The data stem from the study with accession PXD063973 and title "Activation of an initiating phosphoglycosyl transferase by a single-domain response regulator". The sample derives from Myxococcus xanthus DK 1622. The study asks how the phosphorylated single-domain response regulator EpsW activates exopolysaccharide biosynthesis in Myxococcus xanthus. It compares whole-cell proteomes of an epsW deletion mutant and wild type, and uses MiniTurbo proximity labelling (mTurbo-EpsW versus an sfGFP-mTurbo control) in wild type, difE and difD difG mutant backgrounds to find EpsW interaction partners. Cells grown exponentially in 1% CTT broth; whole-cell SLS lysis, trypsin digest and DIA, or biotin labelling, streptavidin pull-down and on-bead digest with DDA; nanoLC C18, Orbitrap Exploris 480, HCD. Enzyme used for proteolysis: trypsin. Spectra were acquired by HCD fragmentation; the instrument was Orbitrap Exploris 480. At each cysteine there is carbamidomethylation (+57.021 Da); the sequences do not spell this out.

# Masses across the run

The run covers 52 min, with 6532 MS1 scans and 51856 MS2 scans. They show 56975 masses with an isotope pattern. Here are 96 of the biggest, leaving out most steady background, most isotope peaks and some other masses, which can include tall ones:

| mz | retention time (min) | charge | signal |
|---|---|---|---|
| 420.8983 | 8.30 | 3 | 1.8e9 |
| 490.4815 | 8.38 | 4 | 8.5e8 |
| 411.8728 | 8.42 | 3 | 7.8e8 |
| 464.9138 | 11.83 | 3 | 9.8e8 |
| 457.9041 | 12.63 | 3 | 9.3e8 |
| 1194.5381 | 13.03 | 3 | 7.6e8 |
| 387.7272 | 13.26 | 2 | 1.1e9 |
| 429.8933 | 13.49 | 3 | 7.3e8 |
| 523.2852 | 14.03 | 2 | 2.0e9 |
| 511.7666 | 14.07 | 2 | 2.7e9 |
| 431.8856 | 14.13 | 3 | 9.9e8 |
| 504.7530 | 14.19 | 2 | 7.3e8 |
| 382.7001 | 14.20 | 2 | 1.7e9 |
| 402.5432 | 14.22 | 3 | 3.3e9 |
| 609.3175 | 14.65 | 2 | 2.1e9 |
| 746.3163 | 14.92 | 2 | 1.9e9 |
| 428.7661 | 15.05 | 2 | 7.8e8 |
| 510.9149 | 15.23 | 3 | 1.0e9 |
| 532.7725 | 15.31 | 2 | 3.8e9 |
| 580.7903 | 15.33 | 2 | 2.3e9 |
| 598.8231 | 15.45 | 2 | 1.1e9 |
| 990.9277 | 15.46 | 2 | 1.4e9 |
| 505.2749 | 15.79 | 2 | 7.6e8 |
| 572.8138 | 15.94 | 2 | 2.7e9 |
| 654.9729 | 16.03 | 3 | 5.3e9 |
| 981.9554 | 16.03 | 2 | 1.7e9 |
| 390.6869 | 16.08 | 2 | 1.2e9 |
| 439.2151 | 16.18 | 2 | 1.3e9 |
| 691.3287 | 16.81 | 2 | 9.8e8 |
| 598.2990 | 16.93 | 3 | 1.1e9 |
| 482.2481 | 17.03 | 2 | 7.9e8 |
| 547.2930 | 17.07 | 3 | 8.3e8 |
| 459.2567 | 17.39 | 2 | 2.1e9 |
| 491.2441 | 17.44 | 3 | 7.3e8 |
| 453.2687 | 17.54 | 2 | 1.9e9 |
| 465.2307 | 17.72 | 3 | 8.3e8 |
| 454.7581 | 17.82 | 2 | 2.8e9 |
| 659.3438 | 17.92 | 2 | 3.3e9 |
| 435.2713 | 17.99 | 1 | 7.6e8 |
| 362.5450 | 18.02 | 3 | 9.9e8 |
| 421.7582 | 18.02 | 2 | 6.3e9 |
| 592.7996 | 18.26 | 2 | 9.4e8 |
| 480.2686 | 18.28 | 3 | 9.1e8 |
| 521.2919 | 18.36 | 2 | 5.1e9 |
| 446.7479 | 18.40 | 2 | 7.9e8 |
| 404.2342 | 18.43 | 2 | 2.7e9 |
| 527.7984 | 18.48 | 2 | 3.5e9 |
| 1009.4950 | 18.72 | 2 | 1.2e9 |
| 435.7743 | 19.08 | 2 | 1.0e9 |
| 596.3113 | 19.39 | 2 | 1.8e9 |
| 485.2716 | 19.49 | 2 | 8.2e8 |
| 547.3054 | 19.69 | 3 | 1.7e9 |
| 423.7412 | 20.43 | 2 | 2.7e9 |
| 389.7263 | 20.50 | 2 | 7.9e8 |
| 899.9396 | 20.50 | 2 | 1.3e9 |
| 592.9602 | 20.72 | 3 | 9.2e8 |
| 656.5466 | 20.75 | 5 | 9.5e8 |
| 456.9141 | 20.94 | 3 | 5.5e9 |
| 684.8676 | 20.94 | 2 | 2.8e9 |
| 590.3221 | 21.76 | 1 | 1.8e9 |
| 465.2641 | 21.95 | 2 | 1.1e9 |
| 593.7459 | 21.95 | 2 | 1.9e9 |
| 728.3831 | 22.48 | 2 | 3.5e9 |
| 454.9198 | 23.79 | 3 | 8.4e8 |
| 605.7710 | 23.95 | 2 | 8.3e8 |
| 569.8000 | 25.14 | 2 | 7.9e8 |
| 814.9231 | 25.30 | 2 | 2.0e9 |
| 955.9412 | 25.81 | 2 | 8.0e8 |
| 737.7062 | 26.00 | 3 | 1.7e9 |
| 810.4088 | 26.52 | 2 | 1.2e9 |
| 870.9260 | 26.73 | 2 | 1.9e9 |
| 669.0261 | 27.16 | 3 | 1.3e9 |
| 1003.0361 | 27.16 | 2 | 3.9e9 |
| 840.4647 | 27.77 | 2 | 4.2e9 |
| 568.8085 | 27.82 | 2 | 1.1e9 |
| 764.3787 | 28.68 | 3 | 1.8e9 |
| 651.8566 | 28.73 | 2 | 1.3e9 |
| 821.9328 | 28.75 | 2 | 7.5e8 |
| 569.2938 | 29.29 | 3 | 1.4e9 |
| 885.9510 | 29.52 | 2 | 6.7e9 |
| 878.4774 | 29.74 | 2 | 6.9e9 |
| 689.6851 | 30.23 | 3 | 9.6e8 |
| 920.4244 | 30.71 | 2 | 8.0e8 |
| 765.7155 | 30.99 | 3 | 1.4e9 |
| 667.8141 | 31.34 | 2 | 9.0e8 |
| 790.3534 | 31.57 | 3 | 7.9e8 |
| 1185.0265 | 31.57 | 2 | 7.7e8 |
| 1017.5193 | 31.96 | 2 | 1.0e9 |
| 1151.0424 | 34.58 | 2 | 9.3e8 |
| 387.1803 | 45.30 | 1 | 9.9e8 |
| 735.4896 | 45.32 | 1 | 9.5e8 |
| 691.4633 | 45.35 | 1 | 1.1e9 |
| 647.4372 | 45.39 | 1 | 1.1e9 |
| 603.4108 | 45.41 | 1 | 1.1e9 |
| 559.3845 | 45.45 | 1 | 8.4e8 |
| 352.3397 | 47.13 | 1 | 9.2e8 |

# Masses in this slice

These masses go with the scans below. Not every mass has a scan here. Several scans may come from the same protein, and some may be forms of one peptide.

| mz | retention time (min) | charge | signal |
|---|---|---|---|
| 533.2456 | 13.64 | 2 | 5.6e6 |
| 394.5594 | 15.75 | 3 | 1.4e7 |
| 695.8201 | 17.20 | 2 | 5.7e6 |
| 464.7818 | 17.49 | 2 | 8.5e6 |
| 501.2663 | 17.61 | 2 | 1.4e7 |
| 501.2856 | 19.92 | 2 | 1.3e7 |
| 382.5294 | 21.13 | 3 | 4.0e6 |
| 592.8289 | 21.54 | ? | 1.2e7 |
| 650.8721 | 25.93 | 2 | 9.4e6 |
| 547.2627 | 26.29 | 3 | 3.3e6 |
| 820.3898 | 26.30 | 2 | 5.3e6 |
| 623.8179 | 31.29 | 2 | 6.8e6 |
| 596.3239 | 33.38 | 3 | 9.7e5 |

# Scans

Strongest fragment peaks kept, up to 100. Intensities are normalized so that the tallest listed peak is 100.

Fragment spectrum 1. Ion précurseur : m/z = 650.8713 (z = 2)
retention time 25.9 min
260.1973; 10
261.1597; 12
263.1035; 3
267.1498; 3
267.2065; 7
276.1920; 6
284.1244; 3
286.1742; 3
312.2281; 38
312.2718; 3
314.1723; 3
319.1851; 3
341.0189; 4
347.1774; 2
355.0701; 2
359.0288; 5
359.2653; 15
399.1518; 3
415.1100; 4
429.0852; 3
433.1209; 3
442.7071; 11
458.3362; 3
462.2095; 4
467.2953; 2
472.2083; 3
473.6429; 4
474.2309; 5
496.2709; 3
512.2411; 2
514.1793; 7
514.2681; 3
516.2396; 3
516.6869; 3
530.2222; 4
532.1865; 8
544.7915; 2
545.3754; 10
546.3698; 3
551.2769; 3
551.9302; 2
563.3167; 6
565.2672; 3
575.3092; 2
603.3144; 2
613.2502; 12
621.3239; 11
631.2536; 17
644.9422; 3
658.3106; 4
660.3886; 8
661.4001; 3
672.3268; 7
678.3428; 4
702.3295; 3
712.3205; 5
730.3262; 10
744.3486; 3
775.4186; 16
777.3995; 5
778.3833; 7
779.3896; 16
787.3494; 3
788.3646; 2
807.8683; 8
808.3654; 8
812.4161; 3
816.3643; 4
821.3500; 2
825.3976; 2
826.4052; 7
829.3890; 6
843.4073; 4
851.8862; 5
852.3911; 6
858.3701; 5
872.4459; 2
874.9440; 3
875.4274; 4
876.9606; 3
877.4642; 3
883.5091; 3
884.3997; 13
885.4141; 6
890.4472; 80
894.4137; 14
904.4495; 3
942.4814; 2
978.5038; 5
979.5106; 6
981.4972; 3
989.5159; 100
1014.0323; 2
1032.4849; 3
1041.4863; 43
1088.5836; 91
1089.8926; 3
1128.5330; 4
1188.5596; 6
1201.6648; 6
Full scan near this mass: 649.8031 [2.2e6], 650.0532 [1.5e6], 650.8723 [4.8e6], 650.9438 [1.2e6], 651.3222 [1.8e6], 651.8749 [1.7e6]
Best match: VLVVDDDSVVLK
How sure: confident
From: DNA-binding reponse regulator HsfA (hsfA, Q1D1F9)
Peak identities:
* 260.1973 = y2
* 359.2653 = y3
* 458.3362 = y4
* 660.3886 = y6
* 775.4186 = y7
* 890.4472 = y8
* 989.5159 = y9
* 1088.5836 = y10
* 544.7915 = y10^2
* 1201.6648 = y11
* 312.2281 = b3
* 843.4073 = b8
* 942.4814 = b9
* 872.4459 = y8-H2O
* 825.3976 = b8-H2O
* 286.1742 = SVV internal
* 314.1723 = VVD internal
* 433.1209 = DDDS internal

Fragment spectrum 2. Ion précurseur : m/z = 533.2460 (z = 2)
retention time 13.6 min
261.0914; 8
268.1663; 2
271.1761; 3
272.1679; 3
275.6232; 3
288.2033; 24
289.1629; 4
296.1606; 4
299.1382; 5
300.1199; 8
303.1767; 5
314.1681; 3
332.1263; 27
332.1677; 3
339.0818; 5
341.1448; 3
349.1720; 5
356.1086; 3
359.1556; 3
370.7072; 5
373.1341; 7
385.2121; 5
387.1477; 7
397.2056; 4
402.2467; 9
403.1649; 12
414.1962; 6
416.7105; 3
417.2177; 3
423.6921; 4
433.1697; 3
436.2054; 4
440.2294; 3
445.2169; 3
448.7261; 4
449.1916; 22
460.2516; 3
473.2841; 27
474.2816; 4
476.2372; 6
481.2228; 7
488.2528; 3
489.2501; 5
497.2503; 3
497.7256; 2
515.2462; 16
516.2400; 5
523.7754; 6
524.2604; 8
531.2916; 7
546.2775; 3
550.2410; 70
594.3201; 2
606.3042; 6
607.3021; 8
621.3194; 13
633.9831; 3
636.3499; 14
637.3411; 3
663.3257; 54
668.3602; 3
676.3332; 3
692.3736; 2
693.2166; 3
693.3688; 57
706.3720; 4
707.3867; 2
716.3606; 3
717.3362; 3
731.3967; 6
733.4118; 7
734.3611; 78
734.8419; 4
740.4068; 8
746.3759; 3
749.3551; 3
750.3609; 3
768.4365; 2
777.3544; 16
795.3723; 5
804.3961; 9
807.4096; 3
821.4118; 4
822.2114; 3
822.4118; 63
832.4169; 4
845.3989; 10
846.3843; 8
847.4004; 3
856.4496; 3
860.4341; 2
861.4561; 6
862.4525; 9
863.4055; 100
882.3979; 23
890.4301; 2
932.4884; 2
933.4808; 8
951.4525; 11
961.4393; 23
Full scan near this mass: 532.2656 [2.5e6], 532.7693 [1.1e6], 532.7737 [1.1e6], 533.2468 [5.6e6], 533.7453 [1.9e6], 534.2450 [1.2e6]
Best match: AMEALTCNR
How sure: confident
From: DNA-binding reponse regulator HsfA (hsfA, Q1D1F9)
Peak identities:
* 289.1629 = y2
* 449.1916 = y3
* 550.2410 = y4
* 275.6232 = y4^2
* 663.3257 = y5
* 332.1677 = y5^2
* 734.3611 = y6
* 863.4055 = y7
* 497.7256 = y8^2
* 332.1263 = b3
* 403.1649 = b4
* 716.3606 = y6-H2O
* 717.3362 = y6-NH3
* 845.3989 = y7-H2O
* 846.3843 = y7-NH3
* 423.6921 = y7-NH3^2
* 261.0914 = ME internal
Further peaks fit a co-eluting peptide: NEEGYANLR [z=2] - y2 288.2033, b3 373.1341, y3 402.2467, y4 473.2841, y5 636.3499, y6 693.3688, y7 822.4118, y8 951.4525

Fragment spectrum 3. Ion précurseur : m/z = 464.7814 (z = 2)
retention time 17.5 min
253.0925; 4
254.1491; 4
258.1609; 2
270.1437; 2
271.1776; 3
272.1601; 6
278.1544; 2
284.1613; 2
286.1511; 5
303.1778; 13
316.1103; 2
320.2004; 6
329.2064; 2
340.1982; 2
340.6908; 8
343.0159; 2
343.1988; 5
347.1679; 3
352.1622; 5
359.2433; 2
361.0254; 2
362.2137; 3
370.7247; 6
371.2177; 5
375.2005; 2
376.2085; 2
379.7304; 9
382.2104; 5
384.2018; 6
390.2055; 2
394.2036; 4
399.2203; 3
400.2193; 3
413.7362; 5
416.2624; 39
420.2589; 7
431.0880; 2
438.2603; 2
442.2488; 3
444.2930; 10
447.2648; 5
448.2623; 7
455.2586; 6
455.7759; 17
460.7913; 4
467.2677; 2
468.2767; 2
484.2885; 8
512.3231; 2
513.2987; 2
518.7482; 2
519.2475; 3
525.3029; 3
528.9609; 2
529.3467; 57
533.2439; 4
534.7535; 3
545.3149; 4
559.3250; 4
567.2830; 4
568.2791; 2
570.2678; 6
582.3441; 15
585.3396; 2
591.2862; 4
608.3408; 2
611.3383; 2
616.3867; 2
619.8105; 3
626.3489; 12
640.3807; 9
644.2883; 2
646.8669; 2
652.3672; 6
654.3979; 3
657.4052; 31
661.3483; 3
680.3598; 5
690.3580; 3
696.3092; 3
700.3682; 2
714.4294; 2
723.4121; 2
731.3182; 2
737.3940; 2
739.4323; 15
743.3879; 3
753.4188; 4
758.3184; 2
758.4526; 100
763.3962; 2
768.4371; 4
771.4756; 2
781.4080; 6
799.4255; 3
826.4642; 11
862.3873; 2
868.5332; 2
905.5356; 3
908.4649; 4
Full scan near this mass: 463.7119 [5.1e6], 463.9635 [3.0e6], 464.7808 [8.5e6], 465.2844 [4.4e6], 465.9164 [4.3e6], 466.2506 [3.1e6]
Best match: AVTQILQR
How sure: confident
From: DNA-binding reponse regulator HsfA (hsfA, Q1D1F9)
Peak identities:
* 303.1778 = y2
* 416.2624 = y3
* 529.3467 = y4
* 657.4052 = y5
* 329.2064 = y5^2
* 758.4526 = y6
* 379.7304 = y6^2
* 272.1601 = b3
* 400.2193 = b4
* 513.2987 = b5
* 286.1511 = y2-NH3
* 512.3231 = y4-NH3
* 640.3807 = y5-NH3
* 370.7247 = y6-H2O^2
* 371.2177 = y6-NH3^2
* 420.2589 = y7-H2O^2
* 254.1491 = b3-H2O
* 382.2104 = b4-H2O
* 455.7759 = prec-H2O^2
* 343.1988 = TQI internal

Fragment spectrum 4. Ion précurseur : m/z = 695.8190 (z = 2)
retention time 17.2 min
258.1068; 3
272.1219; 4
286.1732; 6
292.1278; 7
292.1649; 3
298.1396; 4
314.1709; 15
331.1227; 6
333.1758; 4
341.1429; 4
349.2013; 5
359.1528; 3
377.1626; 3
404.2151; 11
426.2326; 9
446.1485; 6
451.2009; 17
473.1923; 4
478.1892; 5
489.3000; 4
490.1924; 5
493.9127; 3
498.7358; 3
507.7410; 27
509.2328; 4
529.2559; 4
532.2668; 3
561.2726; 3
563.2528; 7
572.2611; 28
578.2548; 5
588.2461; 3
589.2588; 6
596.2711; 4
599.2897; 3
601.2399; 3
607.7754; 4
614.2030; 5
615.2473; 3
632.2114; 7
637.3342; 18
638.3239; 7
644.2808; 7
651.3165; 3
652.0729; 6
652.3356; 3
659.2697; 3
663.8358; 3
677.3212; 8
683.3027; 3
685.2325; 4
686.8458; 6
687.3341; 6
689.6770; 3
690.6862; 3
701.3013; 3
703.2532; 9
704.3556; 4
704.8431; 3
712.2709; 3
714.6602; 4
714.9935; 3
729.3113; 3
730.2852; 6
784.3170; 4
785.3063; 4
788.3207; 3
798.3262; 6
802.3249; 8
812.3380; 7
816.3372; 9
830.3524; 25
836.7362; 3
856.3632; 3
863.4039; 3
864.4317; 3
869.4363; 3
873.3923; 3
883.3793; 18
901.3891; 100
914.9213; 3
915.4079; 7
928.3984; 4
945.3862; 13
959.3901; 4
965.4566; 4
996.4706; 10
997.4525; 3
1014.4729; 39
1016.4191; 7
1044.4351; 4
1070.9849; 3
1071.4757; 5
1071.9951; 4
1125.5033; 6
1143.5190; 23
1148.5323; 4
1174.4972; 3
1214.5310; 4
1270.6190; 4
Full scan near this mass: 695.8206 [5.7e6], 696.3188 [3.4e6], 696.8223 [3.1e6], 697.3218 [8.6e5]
Best match: VVSQDDGEALEAAS
How sure: confident
From: DNA-binding reponse regulator HsfA (hsfA, Q1D1F9)
Peak identities:
* 377.1626 = y4
* 561.2726 = y6
* 286.1732 = b3
* 529.2559 = b5
* 644.2808 = b6
* 701.3013 = b7
* 830.3524 = b8
* 901.3891 = b9
* 1014.4729 = b10
* 1143.5190 = b11
* 1214.5310 = b12
* 359.1528 = y4-H2O
* 959.3901 = y10-H2O
* 1174.4972 = y12-H2O
* 683.3027 = b7-H2O
* 812.3380 = b8-H2O
* 883.3793 = b9-H2O
* 996.4706 = b10-H2O
* 997.4525 = b10-NH3
* 1125.5033 = b11-H2O
* 258.1068 = GEA internal
* 272.1219 = EAA internal
* 331.1227 = SQD internal
* 446.1485 = SQDD internal

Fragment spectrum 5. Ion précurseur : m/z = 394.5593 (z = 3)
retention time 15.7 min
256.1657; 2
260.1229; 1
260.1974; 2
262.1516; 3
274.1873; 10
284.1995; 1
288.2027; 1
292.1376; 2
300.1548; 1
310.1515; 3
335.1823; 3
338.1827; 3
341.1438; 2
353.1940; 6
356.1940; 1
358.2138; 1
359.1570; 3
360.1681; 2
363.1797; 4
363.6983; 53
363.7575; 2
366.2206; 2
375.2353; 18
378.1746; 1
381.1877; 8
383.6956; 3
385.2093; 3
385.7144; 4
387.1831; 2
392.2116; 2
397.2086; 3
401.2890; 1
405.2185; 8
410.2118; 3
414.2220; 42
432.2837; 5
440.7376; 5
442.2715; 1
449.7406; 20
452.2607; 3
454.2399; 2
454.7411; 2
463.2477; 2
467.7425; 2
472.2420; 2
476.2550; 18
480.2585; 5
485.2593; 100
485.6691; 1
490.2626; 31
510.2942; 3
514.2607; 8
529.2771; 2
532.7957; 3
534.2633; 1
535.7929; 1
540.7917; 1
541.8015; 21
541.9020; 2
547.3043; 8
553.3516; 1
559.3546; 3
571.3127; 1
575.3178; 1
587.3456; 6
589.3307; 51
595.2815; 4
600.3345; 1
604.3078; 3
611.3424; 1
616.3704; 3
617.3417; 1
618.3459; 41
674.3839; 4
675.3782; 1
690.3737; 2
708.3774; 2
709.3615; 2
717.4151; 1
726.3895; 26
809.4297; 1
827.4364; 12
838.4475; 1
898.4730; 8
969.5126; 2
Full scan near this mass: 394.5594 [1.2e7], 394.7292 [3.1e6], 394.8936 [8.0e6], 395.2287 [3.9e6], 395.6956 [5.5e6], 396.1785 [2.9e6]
Best match: VIAATHVDLSR
How sure: confident
From: DNA-binding reponse regulator HsfA (hsfA, Q1D1F9)
Peak identities:
* 262.1516 = y2
* 375.2353 = y3
* 490.2626 = y4
* 589.3307 = y5
* 726.3895 = y6
* 363.6983 = y6^2
* 827.4364 = y7
* 414.2220 = y7^2
* 898.4730 = y8
* 449.7406 = y8^2
* 969.5126 = y9
* 485.2593 = y9^2
* 541.8015 = y10^2
* 284.1995 = b3
* 708.3774 = y6-H2O
* 709.3615 = y6-NH3
* 809.4297 = y7-H2O
* 405.2185 = y7-H2O^2
* 440.7376 = y8-H2O^2
* 476.2550 = y9-H2O^2
* 532.7957 = y10-H2O^2
* 256.1657 = IAA internal
* 310.1515 = ATH internal
* 338.1827 = THV internal
* 381.1877 = AATH internal

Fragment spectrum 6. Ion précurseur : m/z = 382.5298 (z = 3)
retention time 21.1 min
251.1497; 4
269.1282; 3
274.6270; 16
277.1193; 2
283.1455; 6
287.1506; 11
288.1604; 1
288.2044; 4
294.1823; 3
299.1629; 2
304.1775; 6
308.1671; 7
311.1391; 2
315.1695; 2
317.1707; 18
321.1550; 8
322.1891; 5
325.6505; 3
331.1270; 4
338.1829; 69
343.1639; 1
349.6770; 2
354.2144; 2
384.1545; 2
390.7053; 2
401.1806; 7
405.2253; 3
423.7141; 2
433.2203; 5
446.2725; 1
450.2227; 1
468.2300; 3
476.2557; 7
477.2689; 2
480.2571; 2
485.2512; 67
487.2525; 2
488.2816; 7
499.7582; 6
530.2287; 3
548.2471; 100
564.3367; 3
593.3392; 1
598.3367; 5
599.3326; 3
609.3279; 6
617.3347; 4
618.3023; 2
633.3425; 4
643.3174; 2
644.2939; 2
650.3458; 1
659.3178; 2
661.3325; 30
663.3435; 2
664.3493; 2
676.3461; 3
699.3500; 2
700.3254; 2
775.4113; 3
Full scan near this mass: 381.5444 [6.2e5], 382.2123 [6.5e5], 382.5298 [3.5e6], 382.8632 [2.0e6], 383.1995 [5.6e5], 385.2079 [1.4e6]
Best match: FREDLFYR
How sure: probable
From: DNA-binding reponse regulator HsfA (hsfA, Q1D1F9)
Peak identities:
* 338.1829 = y2
* 485.2512 = y3
* 598.3367 = y4
* 499.7582 = y7^2
* 304.1775 = b2
* 433.2203 = b3
* 548.2471 = b4
* 274.6270 = b4^2
* 661.3325 = b5
* 321.1550 = y2-NH3
* 468.2300 = y3-NH3
* 287.1506 = b2-NH3
* 643.3174 = b5-H2O
* 405.2253 = a3
* 283.1455 = FY-CO internal
* 311.1391 = FY internal
* 401.1806 = RED internal

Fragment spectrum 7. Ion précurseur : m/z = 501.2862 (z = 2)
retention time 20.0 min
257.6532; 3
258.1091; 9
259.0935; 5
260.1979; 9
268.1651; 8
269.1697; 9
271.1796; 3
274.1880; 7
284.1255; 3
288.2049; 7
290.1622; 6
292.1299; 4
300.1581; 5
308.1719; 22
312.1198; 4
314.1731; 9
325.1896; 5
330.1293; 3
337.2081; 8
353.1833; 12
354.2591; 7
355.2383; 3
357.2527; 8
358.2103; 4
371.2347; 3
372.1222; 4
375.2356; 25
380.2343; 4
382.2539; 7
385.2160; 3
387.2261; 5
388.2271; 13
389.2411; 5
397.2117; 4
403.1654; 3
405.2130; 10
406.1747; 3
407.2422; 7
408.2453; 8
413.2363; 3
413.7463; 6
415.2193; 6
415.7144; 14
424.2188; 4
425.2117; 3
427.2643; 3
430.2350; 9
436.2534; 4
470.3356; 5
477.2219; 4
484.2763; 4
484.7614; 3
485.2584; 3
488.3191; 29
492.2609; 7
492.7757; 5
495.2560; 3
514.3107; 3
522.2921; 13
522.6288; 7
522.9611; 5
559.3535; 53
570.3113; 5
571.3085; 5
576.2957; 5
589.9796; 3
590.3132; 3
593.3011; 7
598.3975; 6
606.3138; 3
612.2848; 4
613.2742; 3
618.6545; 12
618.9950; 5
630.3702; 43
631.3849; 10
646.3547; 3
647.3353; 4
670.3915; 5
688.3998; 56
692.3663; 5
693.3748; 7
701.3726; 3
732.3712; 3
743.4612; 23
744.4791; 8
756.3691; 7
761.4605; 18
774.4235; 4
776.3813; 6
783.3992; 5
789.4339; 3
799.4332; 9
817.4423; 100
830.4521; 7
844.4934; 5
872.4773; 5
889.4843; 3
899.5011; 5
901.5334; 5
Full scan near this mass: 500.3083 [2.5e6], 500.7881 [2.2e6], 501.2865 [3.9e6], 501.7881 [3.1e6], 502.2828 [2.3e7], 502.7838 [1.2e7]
Best match: ALEEALTVR
How sure: confident
From: DNA-binding reponse regulator HsfA (hsfA, Q1D1F9)
Peak identities:
* 274.1880 = y2
* 375.2356 = y3
* 488.3191 = y4
* 559.3535 = y5
* 688.3998 = y6
* 817.4423 = y7
* 314.1731 = b3
* 358.2103 = y3-NH3
* 271.1796 = y5-H2O^2
* 670.3915 = y6-H2O
* 799.4332 = y7-H2O
* 492.7757 = prec-NH3^2
* 312.1198 = EEA-H2O internal
* 330.1293 = EEA internal
* 415.2193 = EALT internal

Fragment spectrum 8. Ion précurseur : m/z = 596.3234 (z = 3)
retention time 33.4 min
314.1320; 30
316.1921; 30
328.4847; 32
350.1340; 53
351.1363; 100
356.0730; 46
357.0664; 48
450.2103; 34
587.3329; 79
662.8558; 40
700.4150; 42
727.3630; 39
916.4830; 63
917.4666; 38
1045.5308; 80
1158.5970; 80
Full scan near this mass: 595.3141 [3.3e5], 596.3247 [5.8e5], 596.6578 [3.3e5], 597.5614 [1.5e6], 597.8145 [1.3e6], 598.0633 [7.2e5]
Best match: ALTETLLESELFGHVK
How sure: probable
From: DNA-binding reponse regulator HsfA (hsfA, Q1D1F9)
Peak identities:
* 587.3329 = y5
* 700.4150 = y6
* 916.4830 = y8
* 1045.5308 = y9
* 1158.5970 = y10

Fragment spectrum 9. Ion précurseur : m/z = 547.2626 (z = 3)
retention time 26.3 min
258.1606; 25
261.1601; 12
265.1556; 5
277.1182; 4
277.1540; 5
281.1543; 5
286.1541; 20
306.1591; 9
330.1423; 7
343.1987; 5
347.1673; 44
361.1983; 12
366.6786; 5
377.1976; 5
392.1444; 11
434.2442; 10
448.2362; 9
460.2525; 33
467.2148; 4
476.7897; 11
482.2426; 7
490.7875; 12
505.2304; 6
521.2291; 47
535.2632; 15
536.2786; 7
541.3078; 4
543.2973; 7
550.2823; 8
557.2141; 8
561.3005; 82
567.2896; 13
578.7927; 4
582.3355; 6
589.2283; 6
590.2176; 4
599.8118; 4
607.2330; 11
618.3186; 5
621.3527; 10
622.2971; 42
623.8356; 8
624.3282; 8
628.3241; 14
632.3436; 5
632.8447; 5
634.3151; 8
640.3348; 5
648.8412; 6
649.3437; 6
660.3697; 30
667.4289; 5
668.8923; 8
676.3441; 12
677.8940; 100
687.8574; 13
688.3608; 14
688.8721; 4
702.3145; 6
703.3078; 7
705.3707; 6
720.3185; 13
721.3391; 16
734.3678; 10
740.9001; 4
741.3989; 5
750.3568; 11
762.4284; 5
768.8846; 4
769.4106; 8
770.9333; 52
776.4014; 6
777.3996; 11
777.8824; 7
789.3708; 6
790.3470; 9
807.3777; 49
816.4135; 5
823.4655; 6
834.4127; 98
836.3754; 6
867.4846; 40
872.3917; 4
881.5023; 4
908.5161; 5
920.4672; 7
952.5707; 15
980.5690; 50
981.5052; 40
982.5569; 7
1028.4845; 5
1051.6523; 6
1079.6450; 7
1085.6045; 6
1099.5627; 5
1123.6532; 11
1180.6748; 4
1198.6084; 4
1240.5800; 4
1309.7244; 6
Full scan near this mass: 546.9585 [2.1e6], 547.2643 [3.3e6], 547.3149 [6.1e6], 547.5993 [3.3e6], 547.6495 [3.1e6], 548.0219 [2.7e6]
Best match: SQFEDLIGQSTQMR
How sure: probable
From: DNA-binding reponse regulator HsfA (hsfA, Q1D1F9)
Peak identities:
* 306.1591 = y2
* 535.2632 = y4
* 622.2971 = y5
* 750.3568 = y6
* 807.3777 = y7
* 920.4672 = y8
* 607.2330 = b5
* 720.3185 = b6
* 366.6786 = y6-H2O^2
* 789.3708 = y7-H2O
* 790.3470 = y7-NH3
* 589.2283 = b5-H2O
* 702.3145 = b6-H2O
Further peaks fit a co-eluting peptide: VKDLWDRGEVGPDSLCWR [z=4] - b3 343.1987, y2 361.1983, y3 521.2291, y4 634.3151, y5 721.3391, y6 836.3754

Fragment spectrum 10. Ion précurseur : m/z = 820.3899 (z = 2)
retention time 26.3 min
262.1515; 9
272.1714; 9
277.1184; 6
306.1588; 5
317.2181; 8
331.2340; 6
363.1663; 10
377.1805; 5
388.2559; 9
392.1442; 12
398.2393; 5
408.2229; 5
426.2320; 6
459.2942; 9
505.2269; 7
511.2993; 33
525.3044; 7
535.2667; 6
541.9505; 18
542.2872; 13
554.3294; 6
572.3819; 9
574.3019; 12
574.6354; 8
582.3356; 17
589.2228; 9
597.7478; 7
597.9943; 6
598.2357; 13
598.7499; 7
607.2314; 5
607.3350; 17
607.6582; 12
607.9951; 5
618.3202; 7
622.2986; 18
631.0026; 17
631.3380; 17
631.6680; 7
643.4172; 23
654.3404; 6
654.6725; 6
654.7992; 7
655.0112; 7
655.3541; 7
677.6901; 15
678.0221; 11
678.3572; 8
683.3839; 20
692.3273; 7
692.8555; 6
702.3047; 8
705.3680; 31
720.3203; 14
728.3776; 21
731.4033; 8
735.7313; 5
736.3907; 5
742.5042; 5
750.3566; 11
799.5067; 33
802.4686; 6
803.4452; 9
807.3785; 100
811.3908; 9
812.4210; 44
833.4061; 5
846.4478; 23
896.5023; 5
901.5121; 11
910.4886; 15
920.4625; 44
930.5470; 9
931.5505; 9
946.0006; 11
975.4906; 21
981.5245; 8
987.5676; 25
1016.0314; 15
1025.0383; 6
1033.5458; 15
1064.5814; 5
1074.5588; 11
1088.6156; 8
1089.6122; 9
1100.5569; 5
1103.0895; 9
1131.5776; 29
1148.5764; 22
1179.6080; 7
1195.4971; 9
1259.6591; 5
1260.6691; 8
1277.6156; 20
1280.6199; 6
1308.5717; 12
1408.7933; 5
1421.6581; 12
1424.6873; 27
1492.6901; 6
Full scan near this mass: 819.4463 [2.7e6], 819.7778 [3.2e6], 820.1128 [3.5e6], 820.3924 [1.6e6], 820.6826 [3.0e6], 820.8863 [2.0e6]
Same neutral mass as scan 9, in a different charge state and at about the same time. Shared peaks include scan 9's b5, b6, y2, y4, y5, y6, y7 and y8.
Best match: SQFEDLIGQSTQMR
How sure: confident
From: DNA-binding reponse regulator HsfA (hsfA, Q1D1F9)
Peak identities:
* 306.1588 = y2
* 535.2667 = y4
* 622.2986 = y5
* 750.3566 = y6
* 807.3785 = y7
* 920.4625 = y8
* 1033.5458 = y9
* 1148.5764 = y10
* 1277.6156 = y11
* 1424.6873 = y12
* 363.1663 = b3
* 607.2314 = b5
* 720.3203 = b6
* 833.4061 = b7
* 589.2228 = b5-H2O
* 702.3047 = b6-H2O
* 692.3273 = a6
* 811.3908 = prec-H2O^2
* 392.1442 = FED internal
* 505.2269 = FEDL internal
Further peaks fit a co-eluting peptide: LKPGGTIVENTSGNTGMGVALAAAVK [z=3] - y3 317.2181, y4 388.2559, y5 459.2942, b6 554.3294, y7 643.4172, y9 799.5067, y10 930.5470, y11 987.5676, y12 1088.6156

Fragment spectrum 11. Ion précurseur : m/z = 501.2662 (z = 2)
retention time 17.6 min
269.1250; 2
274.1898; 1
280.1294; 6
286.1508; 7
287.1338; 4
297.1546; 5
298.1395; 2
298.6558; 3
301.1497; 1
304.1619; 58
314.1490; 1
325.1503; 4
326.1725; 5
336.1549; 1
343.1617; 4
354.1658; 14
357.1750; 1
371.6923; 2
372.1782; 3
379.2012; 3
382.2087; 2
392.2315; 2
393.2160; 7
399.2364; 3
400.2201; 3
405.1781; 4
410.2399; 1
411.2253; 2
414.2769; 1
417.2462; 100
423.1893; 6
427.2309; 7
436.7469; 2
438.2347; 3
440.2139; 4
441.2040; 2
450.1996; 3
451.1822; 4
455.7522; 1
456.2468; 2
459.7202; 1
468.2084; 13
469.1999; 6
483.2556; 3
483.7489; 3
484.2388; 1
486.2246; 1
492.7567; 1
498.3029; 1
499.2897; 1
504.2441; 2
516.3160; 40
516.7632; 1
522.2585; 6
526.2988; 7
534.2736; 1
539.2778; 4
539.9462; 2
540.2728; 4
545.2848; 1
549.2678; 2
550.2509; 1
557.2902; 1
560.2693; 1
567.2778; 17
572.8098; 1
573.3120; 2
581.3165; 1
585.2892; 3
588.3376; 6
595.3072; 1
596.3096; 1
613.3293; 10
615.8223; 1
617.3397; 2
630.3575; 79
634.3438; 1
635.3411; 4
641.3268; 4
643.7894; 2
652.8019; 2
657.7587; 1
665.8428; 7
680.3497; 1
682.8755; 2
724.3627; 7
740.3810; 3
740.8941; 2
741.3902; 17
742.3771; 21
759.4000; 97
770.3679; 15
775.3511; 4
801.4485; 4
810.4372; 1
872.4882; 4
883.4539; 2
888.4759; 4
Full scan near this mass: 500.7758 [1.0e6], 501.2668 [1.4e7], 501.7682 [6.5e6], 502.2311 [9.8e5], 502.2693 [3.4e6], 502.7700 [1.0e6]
Best match: ELENVIER
How sure: confident
From: DNA-binding reponse regulator HsfA (hsfA, Q1D1F9)
Peak identities:
* 304.1619 = y2
* 417.2462 = y3
* 516.3160 = y4
* 630.3575 = y5
* 759.4000 = y6
* 872.4882 = y7
* 436.7469 = y7^2
* 372.1782 = b3
* 486.2246 = b4
* 585.2892 = b5
* 286.1508 = y2-H2O
* 287.1338 = y2-NH3
* 399.2364 = y3-H2O
* 400.2201 = y3-NH3
* 498.3029 = y4-H2O
* 499.2897 = y4-NH3
* 613.3293 = y5-NH3
* 741.3902 = y6-H2O
* 742.3771 = y6-NH3
* 371.6923 = y6-NH3^2
* 354.1658 = b3-H2O
* 468.2084 = b4-H2O
* 469.1999 = b4-NH3
* 567.2778 = b5-H2O
* 557.2902 = a5
* 492.7567 = prec-NH3^2
* 325.1503 = ENV-H2O internal
* 343.1617 = ENV internal
* 357.1750 = LEN internal
* 456.2468 = LENV internal

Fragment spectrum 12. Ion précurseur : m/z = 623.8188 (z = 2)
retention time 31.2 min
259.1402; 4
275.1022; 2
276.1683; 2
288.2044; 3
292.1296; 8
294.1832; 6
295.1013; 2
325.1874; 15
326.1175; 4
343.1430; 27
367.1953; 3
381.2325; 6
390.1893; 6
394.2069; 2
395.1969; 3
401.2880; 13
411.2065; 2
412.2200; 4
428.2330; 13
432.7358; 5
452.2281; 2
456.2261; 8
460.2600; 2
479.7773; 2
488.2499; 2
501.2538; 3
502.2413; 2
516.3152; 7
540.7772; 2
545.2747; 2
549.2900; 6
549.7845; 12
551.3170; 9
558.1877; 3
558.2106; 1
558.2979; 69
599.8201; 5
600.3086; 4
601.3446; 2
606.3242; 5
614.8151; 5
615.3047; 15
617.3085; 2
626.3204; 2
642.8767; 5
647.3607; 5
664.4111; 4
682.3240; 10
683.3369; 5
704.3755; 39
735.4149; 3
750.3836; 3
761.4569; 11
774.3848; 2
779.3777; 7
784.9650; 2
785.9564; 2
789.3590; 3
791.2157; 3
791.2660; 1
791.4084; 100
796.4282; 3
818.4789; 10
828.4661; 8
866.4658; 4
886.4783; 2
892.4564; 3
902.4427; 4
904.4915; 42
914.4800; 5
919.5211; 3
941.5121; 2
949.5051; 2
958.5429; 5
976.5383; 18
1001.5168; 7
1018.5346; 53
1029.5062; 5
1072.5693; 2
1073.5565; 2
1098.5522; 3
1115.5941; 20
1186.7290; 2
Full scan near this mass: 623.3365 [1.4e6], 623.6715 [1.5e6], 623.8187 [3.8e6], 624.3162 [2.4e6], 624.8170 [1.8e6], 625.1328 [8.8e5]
Best match: MPNLSGMDLLR
How sure: confident
From: DNA-binding reponse regulator HsfA (hsfA, Q1D1F9)
Peak identities:
* 288.2044 = y2
* 401.2880 = y3
* 516.3152 = y4
* 647.3607 = y5
* 704.3755 = y6
* 791.4084 = y7
* 904.4915 = y8
* 1018.5346 = y9
* 1115.5941 = y10
* 558.2979 = y10^2
* 343.1430 = b3
* 456.2261 = b4
* 774.3848 = y7-NH3
* 886.4783 = y8-H2O
* 1001.5168 = y9-NH3
* 501.2538 = y9-NH3^2
* 1098.5522 = y10-NH3
* 549.2900 = y10-H2O^2
* 549.7845 = y10-NH3^2
* 326.1175 = b3-NH3
* 428.2330 = a4
* 614.8151 = prec-H2O^2
* 615.3047 = prec-NH3^2
* 325.1874 = PNL internal
* 412.2200 = PNLS internal
Further peaks fit a co-eluting peptide: YQKFDPIGTGPLGTVFK [z=3] - b2 292.1296, y2 294.1832, y5 551.3170, b5 682.3240, y7 761.4569, b6 779.3777, y8 818.4789, b7 892.4564, y9 919.5211

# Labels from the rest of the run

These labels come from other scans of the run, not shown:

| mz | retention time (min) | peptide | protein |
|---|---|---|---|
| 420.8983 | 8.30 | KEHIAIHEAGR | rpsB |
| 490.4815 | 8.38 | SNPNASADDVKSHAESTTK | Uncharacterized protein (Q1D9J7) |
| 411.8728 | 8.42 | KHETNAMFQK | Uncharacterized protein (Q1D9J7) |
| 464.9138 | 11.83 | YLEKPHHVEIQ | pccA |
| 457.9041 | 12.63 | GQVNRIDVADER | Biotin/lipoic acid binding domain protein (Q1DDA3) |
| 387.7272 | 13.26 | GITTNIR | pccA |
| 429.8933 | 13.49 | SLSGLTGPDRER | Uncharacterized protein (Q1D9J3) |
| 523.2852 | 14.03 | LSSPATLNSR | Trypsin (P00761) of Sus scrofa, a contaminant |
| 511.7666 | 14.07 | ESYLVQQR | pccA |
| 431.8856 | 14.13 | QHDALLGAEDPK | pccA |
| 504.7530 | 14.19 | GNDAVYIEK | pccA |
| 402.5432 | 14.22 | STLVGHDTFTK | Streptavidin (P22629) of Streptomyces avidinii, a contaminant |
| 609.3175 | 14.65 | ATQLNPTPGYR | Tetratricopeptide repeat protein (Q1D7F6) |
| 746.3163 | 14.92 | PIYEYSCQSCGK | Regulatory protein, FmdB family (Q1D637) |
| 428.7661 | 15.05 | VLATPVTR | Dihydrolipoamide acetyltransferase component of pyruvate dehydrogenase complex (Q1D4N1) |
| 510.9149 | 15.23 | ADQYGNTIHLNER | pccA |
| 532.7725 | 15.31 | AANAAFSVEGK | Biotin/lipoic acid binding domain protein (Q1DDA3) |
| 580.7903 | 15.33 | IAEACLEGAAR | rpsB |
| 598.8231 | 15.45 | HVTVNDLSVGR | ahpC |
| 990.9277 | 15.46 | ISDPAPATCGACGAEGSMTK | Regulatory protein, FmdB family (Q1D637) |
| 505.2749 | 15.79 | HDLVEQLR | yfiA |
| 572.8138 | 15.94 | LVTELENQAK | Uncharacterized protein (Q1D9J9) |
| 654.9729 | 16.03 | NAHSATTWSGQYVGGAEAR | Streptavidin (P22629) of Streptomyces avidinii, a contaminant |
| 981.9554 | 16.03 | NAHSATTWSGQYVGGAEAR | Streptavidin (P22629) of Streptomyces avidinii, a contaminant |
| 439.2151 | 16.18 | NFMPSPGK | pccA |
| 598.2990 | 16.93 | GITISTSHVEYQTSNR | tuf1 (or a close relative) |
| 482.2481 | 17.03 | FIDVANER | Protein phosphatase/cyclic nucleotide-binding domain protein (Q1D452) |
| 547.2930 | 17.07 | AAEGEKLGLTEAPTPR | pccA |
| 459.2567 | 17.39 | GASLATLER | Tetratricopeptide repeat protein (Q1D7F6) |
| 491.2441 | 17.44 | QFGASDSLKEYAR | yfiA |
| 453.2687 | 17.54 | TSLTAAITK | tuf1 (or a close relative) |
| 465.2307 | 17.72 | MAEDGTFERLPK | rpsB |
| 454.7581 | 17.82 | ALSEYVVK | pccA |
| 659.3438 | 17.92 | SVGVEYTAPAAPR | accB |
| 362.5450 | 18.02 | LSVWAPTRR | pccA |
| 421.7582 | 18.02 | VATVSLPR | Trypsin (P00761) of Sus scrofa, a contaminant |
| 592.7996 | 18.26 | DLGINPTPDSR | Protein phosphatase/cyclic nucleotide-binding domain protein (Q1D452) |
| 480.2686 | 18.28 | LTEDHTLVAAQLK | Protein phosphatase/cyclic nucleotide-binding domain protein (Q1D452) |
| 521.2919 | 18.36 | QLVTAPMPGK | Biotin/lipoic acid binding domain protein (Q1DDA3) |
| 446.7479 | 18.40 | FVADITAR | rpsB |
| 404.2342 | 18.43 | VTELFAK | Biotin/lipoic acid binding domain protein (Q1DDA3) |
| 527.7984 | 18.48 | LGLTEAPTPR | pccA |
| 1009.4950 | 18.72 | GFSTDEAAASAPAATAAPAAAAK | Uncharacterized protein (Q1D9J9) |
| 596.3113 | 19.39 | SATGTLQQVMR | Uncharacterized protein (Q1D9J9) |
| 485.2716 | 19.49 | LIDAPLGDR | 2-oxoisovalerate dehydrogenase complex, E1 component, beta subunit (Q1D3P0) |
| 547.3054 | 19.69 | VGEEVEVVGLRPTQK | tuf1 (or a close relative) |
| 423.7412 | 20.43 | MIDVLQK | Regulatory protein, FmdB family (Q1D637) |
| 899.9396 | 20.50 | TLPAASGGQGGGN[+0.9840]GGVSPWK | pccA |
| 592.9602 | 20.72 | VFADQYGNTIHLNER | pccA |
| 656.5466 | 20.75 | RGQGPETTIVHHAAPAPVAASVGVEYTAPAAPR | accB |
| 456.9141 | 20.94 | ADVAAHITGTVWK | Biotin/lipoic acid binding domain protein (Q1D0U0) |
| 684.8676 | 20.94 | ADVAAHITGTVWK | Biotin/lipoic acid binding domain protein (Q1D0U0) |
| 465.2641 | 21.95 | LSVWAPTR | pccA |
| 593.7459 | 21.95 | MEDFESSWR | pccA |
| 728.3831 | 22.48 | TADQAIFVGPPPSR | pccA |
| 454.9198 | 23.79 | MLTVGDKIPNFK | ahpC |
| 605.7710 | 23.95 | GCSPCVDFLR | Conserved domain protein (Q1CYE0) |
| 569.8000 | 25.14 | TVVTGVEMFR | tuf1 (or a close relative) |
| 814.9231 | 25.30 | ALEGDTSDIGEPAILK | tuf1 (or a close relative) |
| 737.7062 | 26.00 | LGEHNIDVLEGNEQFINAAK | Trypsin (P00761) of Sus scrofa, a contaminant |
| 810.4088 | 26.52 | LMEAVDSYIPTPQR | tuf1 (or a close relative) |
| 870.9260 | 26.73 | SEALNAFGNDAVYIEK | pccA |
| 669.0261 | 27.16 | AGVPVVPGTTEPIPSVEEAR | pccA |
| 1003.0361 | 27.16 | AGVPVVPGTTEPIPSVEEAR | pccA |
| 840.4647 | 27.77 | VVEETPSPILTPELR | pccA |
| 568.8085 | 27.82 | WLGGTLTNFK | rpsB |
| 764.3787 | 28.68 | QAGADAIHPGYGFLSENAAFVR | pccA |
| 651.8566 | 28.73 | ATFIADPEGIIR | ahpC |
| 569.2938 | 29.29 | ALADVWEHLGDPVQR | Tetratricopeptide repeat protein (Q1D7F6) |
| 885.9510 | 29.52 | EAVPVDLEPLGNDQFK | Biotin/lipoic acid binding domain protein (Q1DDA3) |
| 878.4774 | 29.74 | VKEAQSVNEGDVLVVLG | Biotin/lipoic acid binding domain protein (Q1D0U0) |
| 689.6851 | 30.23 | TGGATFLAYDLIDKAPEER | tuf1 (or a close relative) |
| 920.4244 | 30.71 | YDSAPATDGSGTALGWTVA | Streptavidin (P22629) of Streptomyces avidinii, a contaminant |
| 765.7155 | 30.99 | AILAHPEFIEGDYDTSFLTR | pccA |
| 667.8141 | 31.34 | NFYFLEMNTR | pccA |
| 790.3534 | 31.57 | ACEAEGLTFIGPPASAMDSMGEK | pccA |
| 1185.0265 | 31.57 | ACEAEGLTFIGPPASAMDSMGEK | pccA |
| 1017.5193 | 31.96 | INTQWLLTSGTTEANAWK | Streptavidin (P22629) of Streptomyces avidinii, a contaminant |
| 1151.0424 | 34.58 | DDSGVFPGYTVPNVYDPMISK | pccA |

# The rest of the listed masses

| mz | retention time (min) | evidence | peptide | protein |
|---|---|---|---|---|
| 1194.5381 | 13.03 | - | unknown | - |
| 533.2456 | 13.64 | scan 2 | AMEALTCNR | hsfA |
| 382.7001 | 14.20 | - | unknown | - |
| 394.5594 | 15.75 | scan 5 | VIAATHVDLSR | hsfA |
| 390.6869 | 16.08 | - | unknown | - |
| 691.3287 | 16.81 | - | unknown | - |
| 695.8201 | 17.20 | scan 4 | VVSQDDGEALEAAS | hsfA |
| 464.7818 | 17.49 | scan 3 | AVTQILQR | hsfA |
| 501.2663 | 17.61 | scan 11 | ELENVIER | hsfA |
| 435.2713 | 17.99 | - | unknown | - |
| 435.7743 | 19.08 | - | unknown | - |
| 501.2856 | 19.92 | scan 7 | ALEEALTVR | hsfA |
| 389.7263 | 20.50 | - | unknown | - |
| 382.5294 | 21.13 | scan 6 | FREDLFYR | hsfA |
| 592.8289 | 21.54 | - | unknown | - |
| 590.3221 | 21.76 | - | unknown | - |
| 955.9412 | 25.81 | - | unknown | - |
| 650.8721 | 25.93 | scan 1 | VLVVDDDSVVLK | hsfA |
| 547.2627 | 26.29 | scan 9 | SQFEDLIGQSTQMR | hsfA |
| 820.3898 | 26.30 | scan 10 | SQFEDLIGQSTQMR | hsfA |
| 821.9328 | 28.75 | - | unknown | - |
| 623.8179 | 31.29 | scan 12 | MPNLSGMDLLR | hsfA |
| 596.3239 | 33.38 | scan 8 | ALTETLLESELFGHVK | hsfA |
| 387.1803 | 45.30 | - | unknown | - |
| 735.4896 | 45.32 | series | probably an ethoxylated polymer, in a series with steps of C2H4O | - |
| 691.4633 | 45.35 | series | probably an ethoxylated polymer, in a series with steps of C2H4O | - |
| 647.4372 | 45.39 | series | probably an ethoxylated polymer, in a series with steps of C2H4O | - |
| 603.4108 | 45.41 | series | probably an ethoxylated polymer, in a series with steps of C2H4O | - |
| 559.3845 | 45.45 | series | probably an ethoxylated polymer, in a series with steps of C2H4O | - |
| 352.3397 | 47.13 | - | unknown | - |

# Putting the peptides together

- Scans 1, 2, 3, 4, 5, 6, 7, 8, 9, 10, 11 and 12: 11 peptides of DNA-binding reponse regulator HsfA (hsfA, Q1D1F9). These scans cover residues 9-28, 60-70, 134-156, 207-222, 284-294, 301-308, 352-360, 367-374 and 472-485 of its 485 residues.